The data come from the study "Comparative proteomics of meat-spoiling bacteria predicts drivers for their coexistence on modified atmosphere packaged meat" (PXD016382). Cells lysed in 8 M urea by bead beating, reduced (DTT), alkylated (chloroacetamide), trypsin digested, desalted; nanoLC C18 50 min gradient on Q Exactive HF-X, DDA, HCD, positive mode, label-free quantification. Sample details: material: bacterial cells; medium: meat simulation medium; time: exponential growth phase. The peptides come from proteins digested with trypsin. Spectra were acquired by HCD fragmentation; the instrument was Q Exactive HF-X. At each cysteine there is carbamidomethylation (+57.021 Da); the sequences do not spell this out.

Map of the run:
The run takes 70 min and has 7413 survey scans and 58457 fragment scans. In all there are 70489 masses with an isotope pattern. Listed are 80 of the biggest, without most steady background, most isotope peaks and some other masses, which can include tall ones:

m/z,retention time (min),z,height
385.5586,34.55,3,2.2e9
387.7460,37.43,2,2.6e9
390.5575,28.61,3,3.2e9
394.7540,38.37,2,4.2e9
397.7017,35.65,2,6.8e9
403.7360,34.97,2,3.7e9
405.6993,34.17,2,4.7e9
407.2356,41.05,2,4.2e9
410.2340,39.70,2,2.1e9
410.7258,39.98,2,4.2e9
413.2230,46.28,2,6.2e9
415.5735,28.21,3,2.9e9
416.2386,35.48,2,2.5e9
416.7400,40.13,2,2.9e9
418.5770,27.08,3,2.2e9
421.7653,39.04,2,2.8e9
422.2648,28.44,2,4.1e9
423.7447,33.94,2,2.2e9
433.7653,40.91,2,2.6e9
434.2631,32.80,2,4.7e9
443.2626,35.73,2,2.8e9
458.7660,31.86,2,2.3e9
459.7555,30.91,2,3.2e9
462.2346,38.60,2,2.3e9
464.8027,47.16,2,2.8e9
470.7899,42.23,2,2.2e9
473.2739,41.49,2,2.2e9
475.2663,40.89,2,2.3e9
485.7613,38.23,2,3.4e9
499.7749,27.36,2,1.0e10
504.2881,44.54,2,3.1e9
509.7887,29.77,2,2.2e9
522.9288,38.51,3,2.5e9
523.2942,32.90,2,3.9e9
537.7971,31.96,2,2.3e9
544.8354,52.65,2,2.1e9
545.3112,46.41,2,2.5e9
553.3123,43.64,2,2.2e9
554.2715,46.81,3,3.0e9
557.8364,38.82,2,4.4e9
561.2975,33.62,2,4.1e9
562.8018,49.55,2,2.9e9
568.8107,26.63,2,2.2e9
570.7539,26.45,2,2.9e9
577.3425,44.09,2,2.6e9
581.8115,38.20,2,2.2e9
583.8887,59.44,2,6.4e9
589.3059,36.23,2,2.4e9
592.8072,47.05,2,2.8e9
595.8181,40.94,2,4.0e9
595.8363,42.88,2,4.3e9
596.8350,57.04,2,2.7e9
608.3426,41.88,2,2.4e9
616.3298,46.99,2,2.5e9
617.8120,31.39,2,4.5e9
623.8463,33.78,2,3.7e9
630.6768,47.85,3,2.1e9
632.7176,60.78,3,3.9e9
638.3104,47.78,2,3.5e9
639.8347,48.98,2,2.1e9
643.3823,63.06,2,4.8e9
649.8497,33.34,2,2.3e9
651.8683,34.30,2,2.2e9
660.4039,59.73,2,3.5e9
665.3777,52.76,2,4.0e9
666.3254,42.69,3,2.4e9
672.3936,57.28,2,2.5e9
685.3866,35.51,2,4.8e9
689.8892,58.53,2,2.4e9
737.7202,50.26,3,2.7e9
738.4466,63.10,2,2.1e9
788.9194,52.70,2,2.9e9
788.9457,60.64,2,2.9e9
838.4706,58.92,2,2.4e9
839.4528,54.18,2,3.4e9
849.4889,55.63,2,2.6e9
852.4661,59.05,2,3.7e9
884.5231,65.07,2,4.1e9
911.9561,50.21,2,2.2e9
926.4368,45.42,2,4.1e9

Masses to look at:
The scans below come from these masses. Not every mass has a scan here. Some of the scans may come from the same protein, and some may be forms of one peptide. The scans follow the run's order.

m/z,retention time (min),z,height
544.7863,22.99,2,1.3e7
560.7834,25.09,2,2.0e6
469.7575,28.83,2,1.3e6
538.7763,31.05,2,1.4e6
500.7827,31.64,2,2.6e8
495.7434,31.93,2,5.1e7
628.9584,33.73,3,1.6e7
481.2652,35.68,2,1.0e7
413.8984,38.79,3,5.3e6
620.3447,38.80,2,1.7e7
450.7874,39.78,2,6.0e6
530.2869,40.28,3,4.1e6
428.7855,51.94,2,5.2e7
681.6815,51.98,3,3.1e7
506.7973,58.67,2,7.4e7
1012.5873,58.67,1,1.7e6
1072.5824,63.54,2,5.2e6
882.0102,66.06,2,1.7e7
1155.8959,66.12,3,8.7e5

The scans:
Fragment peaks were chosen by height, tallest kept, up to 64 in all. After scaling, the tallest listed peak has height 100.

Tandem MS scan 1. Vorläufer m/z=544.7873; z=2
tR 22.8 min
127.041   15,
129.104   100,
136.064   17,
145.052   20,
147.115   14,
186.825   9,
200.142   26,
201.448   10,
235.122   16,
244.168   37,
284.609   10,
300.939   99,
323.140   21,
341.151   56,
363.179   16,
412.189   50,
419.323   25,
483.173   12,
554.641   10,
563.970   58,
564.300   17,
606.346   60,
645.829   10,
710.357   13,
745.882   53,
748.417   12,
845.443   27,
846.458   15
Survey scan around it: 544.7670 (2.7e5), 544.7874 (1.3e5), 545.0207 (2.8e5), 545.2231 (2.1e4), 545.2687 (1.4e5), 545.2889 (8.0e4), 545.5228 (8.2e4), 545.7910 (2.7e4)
Putative peptide: (-17.03)-QTQAAPHQPK
Match confidence: 99%
What each peak is: y1 (147.12); y2 (244.17); y5 (606.35); y7 (748.42); b3 (341.15); b4 (412.19); y1-H2O (129.10); b3-H2O (323.14)

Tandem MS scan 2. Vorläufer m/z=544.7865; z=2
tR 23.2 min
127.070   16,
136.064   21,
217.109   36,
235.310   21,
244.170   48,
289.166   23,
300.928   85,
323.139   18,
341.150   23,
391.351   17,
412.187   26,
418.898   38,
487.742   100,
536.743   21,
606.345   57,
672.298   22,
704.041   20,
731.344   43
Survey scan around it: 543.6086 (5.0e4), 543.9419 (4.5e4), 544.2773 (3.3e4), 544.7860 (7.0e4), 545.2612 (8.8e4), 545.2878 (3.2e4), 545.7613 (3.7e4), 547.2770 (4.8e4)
Same precursor as scan 1 and at about the same time. Shared peaks include scan 1's b3, b4 and y5.
Putative peptide: (-17.03)-QTQAAPHQPK
Match confidence: 90%
What each peak is: y5 (606.35); b3 (341.15); b4 (412.19); b3-H2O (323.14)

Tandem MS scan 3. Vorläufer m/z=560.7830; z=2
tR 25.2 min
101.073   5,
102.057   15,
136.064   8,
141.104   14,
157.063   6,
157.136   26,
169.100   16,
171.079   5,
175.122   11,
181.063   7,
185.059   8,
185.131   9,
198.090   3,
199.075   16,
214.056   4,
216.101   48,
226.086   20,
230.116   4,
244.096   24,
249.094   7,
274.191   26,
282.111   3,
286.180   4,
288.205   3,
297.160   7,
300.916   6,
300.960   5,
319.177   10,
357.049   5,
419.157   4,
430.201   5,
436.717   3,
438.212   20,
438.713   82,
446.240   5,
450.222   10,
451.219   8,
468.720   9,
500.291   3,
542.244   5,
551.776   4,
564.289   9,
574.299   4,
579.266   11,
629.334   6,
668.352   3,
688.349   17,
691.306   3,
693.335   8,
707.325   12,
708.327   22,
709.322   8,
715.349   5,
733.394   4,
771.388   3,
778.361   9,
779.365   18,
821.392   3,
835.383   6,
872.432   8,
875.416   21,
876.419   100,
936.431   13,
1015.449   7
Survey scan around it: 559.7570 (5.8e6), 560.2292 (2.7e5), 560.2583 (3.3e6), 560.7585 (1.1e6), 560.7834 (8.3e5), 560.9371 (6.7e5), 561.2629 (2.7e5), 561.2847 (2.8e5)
Putative peptide: AITM(+15.99)NQGDVR
Match confidence: 99%
What each peak is: y1 (175.12); y2 (274.19); y4 (446.24); y5 (574.30); y6 (688.35); y7 (835.38); y8 (936.43); y8^2+ (468.72); b2 (185.13); b3 (286.18); y7-CH4SO (771.39); y8-CH4SO (872.43); y8-CH4SO^2+ (436.72); a2 (157.14); precursor-H2O^2+ (551.78); imm. Q (101.07)

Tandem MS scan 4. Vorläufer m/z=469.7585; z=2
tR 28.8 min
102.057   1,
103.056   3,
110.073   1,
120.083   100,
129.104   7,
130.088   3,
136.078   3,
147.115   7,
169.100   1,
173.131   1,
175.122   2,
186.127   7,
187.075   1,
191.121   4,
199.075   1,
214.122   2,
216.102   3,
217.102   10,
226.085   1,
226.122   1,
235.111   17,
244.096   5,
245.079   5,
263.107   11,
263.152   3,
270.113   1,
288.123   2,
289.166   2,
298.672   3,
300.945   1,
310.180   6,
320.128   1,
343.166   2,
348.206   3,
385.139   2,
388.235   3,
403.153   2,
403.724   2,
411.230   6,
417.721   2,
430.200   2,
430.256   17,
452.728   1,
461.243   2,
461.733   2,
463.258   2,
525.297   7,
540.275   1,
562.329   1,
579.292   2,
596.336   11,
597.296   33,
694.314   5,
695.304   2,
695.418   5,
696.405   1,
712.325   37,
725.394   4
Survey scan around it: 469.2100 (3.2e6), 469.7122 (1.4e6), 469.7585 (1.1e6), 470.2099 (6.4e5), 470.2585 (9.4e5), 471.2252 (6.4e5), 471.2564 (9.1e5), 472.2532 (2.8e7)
Putative peptide: NVYVTASGK
Match confidence: 90%
What each peak is: y1 (147.12); y5 (463.26); y6 (562.33); y7 (725.39); b2 (214.12); y1-H2O (129.10); y1-NH3 (130.09); a2 (186.13); precursor-NH3^2+ (461.24); imm. Y (136.08)

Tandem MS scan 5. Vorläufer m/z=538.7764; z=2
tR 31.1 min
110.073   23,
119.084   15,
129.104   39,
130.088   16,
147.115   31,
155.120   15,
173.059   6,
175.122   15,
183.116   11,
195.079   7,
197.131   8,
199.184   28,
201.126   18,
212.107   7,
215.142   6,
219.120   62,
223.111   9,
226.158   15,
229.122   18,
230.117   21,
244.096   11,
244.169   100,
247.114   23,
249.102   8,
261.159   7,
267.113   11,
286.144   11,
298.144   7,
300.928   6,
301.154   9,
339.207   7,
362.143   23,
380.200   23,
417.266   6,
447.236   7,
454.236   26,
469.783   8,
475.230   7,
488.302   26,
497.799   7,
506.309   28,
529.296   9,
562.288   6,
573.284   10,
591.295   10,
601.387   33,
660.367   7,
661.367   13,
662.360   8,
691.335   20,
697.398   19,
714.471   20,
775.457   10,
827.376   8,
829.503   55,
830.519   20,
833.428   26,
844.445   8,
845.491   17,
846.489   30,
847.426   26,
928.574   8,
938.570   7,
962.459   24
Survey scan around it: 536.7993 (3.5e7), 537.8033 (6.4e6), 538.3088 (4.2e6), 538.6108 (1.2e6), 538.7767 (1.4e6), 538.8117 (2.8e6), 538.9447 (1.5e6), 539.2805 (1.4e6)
Putative peptide: IDGVDQDSVK at M+1
Match confidence: 85%
What each peak is: y1 (147.12); y6 (691.34); y8 (847.43); y9 (962.46); b2 (229.12); b3 (286.14); y1-H2O (129.10); y1-NH3 (130.09); a2 (201.13)

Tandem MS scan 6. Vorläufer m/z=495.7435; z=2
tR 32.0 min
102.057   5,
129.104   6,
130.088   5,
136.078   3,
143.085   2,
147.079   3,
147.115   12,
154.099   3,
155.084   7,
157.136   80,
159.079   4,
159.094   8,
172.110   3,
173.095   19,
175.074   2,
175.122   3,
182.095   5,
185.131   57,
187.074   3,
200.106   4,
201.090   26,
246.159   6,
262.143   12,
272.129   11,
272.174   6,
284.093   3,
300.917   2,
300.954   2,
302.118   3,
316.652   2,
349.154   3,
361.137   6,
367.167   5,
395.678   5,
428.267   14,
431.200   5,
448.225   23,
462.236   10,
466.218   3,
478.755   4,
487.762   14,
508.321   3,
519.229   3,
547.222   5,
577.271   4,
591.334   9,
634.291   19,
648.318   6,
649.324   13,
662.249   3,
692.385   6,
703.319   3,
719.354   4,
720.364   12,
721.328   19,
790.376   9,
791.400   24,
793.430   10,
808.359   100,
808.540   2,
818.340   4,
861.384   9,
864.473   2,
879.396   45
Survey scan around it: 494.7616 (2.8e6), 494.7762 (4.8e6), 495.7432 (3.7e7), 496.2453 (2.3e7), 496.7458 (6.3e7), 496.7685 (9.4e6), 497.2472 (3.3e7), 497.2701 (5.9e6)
Putative peptide: AEAAWSEAR
Match confidence: 90%
What each peak is: y1 (175.12); y2 (246.16); y4 (462.24); y5 (648.32); y6 (719.35); b2 (201.09); b3 (272.13); a2 (173.10); imm. E (102.06); imm. W (159.09)

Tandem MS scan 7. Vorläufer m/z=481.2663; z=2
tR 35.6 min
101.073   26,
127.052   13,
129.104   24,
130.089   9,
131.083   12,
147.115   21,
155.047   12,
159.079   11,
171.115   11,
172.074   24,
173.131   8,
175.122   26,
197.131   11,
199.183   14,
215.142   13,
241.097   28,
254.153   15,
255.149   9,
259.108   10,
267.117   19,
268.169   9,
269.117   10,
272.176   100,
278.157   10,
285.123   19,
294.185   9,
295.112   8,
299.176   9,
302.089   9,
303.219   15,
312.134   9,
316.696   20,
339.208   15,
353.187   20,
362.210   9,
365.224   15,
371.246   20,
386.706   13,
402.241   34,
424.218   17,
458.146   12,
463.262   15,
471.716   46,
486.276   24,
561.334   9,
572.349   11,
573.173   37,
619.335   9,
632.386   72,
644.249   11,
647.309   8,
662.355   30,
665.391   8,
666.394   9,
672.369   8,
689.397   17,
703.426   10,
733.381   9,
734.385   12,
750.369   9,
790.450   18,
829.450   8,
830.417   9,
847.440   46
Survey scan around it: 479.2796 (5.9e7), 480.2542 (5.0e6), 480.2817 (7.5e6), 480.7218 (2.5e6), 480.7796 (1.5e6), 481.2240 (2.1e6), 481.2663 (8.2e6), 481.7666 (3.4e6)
Putative peptide: GNSAPAVAFK
Match confidence: 99%
What each peak is: y1 (147.12); y2 (294.19); y3 (365.22); y5^2+ (268.17); y6 (632.39); y6^2+ (316.70); y7 (703.43); y8 (790.45); b2 (172.07); b3 (259.11); y1-H2O (129.10); y1-NH3 (130.09); b2-NH3 (155.05); b3-H2O (241.10); b4-H2O (312.13); APAV internal (339.21); PAVAF internal (486.28)

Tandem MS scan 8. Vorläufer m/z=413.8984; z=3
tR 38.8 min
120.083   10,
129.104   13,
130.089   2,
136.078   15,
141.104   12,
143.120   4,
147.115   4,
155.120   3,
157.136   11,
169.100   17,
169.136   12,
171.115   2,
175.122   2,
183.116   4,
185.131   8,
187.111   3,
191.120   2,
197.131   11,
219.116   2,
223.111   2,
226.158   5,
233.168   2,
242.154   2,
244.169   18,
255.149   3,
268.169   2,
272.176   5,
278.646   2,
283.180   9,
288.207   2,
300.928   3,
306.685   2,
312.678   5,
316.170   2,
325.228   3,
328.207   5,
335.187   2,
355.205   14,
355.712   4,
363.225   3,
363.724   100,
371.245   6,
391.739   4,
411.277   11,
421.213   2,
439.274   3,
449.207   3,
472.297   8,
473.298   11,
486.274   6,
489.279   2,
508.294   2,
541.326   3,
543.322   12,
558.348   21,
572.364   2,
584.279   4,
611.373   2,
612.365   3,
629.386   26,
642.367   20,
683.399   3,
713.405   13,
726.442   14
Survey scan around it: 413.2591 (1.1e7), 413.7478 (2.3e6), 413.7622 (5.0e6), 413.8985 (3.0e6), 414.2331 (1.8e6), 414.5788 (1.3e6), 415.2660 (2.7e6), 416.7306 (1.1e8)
Putative peptide: YKEYLGIEPK
Match confidence: 90%
What each peak is: y1 (147.12); y2 (244.17); y3^2+ (187.11); y5 (543.32); b3 (421.21); b4 (584.28); y1-H2O (129.10); y1-NH3 (130.09); y2-H2O (226.16); y3-H2O (355.21); imm. Y (136.08)
Probable co-eluting peptide: IAGVDVPR/2 at m/z 413.75, with y1 (175.12); b2 (185.13); b3 (242.15); y2 (272.18); y3 (371.25); y4 (486.27); y6 (642.37); y7 (713.41)

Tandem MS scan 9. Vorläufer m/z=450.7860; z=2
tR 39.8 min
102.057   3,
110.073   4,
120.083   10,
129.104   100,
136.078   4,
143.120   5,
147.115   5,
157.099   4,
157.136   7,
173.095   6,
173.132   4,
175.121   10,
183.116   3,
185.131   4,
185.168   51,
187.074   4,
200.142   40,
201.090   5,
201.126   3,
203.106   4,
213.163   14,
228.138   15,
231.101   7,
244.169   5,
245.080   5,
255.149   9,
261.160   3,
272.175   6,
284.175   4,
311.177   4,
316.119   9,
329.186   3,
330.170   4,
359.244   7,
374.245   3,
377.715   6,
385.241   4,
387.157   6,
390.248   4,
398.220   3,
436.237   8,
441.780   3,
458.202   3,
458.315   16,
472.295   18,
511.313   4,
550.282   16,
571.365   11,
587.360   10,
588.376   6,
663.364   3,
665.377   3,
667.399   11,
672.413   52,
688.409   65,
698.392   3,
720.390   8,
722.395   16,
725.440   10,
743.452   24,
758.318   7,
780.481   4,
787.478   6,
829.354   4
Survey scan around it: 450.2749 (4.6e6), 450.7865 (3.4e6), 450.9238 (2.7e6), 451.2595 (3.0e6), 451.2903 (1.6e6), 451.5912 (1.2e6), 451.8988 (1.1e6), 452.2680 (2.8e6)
Putative peptide: LVTEVIAR
Match confidence: 99%
What each peak is: y1 (175.12); y3 (359.24); y4 (458.32); y5 (587.36); y6 (688.41); y7 (787.48); b2 (213.16); y7-H2O^2+ (385.24); a2 (185.17); precursor-H2O^2+ (441.78); VTE internal (330.17); imm. E (102.06)

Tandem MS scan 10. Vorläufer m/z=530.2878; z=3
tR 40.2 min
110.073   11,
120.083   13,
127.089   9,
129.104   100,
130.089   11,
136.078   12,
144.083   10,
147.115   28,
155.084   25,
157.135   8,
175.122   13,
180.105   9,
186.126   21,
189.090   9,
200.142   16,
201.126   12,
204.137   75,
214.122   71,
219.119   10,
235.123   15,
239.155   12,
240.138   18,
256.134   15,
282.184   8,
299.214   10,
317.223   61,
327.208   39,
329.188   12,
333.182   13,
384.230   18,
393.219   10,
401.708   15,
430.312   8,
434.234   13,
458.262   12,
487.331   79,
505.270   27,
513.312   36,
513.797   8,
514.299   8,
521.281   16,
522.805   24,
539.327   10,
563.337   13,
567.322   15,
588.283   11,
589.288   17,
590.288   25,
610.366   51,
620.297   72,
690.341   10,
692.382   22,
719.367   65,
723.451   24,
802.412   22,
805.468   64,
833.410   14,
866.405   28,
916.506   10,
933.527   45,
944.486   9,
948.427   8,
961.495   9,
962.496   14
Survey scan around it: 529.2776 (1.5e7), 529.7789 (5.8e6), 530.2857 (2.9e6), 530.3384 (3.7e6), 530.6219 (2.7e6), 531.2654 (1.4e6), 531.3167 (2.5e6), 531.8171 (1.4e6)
Putative peptide: AKEPLAIM(+15.99)VDATGEK
Match confidence: 98%
What each peak is: y1 (147.12); y3 (333.18); y4 (434.23); y5 (505.27); y6 (620.30); y7 (719.37); y8 (866.41); b2 (200.14); b3 (329.19); b5 (539.33); b6 (610.37); b7 (723.45); y1-H2O (129.10); y1-NH3 (130.09); y8-CH4SO (802.41); PLA internal (282.18)

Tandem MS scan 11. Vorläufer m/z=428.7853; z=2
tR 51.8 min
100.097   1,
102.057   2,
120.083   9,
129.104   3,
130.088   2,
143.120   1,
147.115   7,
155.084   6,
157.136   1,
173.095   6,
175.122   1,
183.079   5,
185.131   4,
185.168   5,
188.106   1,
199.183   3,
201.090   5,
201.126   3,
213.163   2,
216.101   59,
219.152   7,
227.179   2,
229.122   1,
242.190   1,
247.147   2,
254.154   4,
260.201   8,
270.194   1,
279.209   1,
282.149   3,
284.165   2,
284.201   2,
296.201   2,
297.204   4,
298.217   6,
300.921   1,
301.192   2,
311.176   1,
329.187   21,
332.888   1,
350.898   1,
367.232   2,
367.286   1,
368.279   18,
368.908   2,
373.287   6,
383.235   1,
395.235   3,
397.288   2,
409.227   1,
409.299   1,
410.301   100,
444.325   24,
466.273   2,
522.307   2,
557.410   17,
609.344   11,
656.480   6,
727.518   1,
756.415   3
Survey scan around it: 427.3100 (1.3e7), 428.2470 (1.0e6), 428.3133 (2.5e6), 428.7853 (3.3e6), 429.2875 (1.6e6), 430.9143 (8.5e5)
Putative peptide: EAVIALLK
Match confidence: 99%
What each peak is: y1 (147.12); y2 (260.20); y3 (373.29); y4 (444.33); y5 (557.41); y5^2+ (279.21); y6 (656.48); y7 (727.52); b2 (201.09); y1-H2O (129.10); y1-NH3 (130.09); y2-H2O (242.19); b2-H2O (183.08); b3-H2O (282.15); b4-H2O (395.24); b5-H2O (466.27); a1 (102.06); a2 (173.10); AVI internal (284.20); IAL internal (298.22); VIAL internal (397.29)

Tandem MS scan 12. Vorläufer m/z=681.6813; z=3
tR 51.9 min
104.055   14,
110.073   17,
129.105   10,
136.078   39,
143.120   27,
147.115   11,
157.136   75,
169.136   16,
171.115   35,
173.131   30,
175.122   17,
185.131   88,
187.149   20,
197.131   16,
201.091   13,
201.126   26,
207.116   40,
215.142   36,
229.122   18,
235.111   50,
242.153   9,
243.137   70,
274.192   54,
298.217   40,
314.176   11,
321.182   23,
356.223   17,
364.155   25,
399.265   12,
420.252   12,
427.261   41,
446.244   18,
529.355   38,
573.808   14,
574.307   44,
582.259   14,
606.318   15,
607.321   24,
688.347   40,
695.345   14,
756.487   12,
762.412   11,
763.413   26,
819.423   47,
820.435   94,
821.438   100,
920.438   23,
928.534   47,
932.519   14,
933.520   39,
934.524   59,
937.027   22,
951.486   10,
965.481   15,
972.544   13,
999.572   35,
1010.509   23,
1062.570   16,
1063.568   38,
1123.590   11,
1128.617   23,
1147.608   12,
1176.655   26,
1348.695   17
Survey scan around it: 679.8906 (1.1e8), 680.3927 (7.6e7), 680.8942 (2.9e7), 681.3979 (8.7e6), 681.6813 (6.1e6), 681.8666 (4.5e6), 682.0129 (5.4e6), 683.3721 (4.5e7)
Compared with scan 3, this peptide measures about 922.47 Da heavier. Shared peaks include scan 3's y1, y2, y4, y5 and y6.
Putative peptide: IDDTIHPFAITMNQGDVR
Match confidence: 90%
What each peak is: y1 (175.12); y2 (274.19); y4 (446.24); y5 (574.31); y6 (688.35); y8 (920.44); y12 (1348.70); y17^2+ (965.48); b2 (229.12); b6 (695.35); b9 (1010.51); b10 (1123.59); a2 (201.13); imm. M (104.06); imm. H (110.07)

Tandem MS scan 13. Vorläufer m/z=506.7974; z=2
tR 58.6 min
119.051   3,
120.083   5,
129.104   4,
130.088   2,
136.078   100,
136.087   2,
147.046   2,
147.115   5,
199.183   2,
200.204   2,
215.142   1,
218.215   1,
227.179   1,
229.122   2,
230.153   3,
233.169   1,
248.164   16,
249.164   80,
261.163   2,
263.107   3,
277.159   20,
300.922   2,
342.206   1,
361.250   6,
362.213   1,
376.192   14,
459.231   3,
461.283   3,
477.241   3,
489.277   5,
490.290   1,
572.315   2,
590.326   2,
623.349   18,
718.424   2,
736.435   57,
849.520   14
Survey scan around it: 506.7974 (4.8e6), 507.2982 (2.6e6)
Putative peptide: YLIDFLTK
Match confidence: 95%
What each peak is: y1 (147.12); y2 (248.16); y3 (361.25); y5 (623.35); y6 (736.44); y7 (849.52); b2 (277.16); y1-H2O (129.10); y1-NH3 (130.09); y2-H2O (230.15); y6-H2O (718.42); a2 (249.16); LI-CO internal (199.18); LT internal (215.14); LI internal (227.18); ID internal (229.12); FL-CO internal (233.17); FL internal (261.16); DF internal (263.11); LID internal (342.21); FLT internal (362.21); IDF internal (376.19); DFLT internal (477.24); LIDF internal (489.28); imm. F (120.08); imm. Y (136.08)

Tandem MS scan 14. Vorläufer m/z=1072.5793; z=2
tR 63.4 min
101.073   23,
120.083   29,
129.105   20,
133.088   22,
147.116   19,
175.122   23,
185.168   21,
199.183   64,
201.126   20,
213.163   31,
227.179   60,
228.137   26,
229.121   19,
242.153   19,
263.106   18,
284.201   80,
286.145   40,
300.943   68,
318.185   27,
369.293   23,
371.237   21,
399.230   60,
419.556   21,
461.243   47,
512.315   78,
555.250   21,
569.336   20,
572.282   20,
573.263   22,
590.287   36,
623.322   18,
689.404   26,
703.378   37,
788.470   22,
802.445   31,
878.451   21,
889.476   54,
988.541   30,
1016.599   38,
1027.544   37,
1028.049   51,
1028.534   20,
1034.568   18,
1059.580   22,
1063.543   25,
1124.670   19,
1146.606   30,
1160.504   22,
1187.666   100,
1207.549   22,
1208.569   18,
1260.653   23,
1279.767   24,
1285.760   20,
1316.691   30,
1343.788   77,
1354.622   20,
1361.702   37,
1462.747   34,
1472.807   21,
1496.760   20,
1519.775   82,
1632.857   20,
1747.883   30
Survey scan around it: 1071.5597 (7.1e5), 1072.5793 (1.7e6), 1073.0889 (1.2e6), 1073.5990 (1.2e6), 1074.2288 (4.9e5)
Putative peptide: TVQDEVEPLVQALVIEM(+15.99)SK
Match confidence: 60%
What each peak is: y1 (147.12); y9 (1034.57); y13 (1472.81); b2 (201.13); y8-NH3 (889.48); y12-CH4SO (1279.77); b5-H2O (555.25); precursor-H2O^2+ (1063.54)

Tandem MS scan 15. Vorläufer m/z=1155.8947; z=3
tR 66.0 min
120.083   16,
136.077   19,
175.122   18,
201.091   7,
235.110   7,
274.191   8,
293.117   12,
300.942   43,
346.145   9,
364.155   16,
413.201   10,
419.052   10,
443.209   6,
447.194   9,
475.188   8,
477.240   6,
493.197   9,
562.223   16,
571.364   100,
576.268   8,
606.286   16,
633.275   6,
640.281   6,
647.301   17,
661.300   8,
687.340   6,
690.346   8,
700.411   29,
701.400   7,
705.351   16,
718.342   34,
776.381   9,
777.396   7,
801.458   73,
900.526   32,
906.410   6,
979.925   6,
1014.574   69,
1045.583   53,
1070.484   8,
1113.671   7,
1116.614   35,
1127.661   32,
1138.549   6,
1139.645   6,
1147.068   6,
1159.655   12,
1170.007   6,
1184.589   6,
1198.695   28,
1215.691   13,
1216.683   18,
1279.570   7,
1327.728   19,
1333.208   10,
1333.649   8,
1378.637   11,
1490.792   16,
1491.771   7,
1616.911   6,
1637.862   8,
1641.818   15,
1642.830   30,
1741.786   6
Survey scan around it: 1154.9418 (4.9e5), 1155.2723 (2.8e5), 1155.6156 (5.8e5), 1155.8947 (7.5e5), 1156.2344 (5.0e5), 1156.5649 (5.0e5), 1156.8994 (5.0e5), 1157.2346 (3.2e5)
Putative peptide: FQHYAAPSFDDVSFESFYEALNVTEPSLVR
Match confidence: 99%
What each peak is: y1 (175.12); y2 (274.19); y5 (571.36); y6 (700.41); y7 (801.46); y8 (900.53); y9 (1014.57); y10 (1127.66); y11 (1198.70); y12 (1327.73); y13 (1490.79); y14 (1637.86); b3 (413.20); b4 (576.27); b5 (647.30); b6 (718.34); b11 (1279.57); b11^2+ (640.28); b12 (1378.64); b15 (1741.79); b20^2+ (1170.01); b8-NH3^2+ (443.21); b17-NH3^2+ (979.93); a6 (690.35); EA internal (201.09); YA internal (235.11); YE internal (293.12); SFE-H2O internal (346.15); SFE internal (364.16); PSFD internal (447.19); YEAL internal (477.24); PSFDD internal (562.22); imm. F (120.08); imm. Y (136.08)

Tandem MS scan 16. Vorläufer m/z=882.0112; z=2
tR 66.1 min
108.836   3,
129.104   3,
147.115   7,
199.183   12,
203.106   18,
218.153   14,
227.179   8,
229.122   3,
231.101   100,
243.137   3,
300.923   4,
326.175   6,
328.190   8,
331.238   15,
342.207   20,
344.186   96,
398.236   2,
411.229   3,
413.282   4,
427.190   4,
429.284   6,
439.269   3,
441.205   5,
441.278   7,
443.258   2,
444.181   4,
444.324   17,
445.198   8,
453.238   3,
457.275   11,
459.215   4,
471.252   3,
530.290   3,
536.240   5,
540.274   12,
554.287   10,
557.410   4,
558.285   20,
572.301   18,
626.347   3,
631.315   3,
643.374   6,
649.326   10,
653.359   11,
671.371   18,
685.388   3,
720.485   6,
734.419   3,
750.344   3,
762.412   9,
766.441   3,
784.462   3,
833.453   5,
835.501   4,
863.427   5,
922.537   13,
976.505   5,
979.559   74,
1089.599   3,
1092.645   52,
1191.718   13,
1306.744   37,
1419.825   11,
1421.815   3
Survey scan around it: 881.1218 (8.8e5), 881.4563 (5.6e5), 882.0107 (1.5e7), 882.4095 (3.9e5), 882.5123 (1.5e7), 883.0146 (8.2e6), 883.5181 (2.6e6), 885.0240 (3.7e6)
Putative peptide: TELIDVLGSDYILLAK
Match confidence: 99%
What each peak is: y1 (147.12); y2 (218.15); y3 (331.24); y4 (444.32); y5 (557.41); y7 (835.50); y8 (922.54); y9 (979.56); y10 (1092.65); y11 (1191.72); y12 (1306.74); y13 (1419.83); b2 (231.10); b3 (344.19); b4 (457.28); b5 (572.30); b6 (671.37); b7 (784.46); y1-H2O (129.10); b3-H2O (326.18); b5-H2O (554.29); b6-H2O (653.36); b7-H2O (766.44); a2 (203.11); a6 (643.37); LI-CO internal (199.18); LI internal (227.18); ID internal (229.12); EL internal (243.14); IDV internal (328.19); LID internal (342.21); LIDV internal (441.28); ELID internal (471.25)

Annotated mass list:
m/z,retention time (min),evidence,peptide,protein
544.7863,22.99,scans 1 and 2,(-17.03)-QTQAAPHQPK,ypwA
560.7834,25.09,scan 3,AITM(+15.99)NQGDVR,ypwA
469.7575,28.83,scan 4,NVYVTASGK,"Putative HTH-type transcriptional regulator, MarR family (A0A2X0Q366)"
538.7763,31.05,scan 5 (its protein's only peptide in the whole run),IDGVDQDSVK at M+1,Putative LPXTG-motif cell wall anchor domain-containing protein (A0A2X0SCA9) (rests on one peptide)
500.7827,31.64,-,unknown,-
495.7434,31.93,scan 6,AEAAWSEAR,ypwA
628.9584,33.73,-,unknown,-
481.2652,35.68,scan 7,GNSAPAVAFK,oppB
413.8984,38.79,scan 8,YKEYLGIEPK,ypwA
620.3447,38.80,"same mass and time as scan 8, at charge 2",YKEYLGIEPK,ypwA
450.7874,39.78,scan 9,LVTEVIAR,pupG
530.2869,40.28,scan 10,AKEPLAIM(+15.99)VDATGEK,ypwA
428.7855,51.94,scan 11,EAVIALLK,ypwA
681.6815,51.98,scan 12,IDDTIHPFAITMNQGDVR,ypwA
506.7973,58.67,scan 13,YLIDFLTK,ypwA
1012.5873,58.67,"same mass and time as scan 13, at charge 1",YLIDFLTK,ypwA
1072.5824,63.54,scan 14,TVQDEVEPLVQALVIEM(+15.99)SK (uncertain),"ypwA, if the peptide is right"
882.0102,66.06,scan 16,TELIDVLGSDYILLAK,oppB
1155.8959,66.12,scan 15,FQHYAAPSFDDVSFESFYEALNVTEPSLVR,ypwA

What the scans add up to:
- Scans 1, 2, 3, 6, 8, 10, 11, 12, 13 and 15: 9 peptides of Metal-dependent carboxypeptidase (ypwA, A0A2X0QIF6). These scans cover residues 114-122, 180-197, 230-247, 320-349, 389-398, 467-481 and 486-493 of its 502 residues. Scan 14 may belong here too.
- Scans 7 and 16: 2 peptides of ABC transporter permease (oppB, A0A1D2K328). These scans cover residues 193-208 and 211-220 of its 309 residues.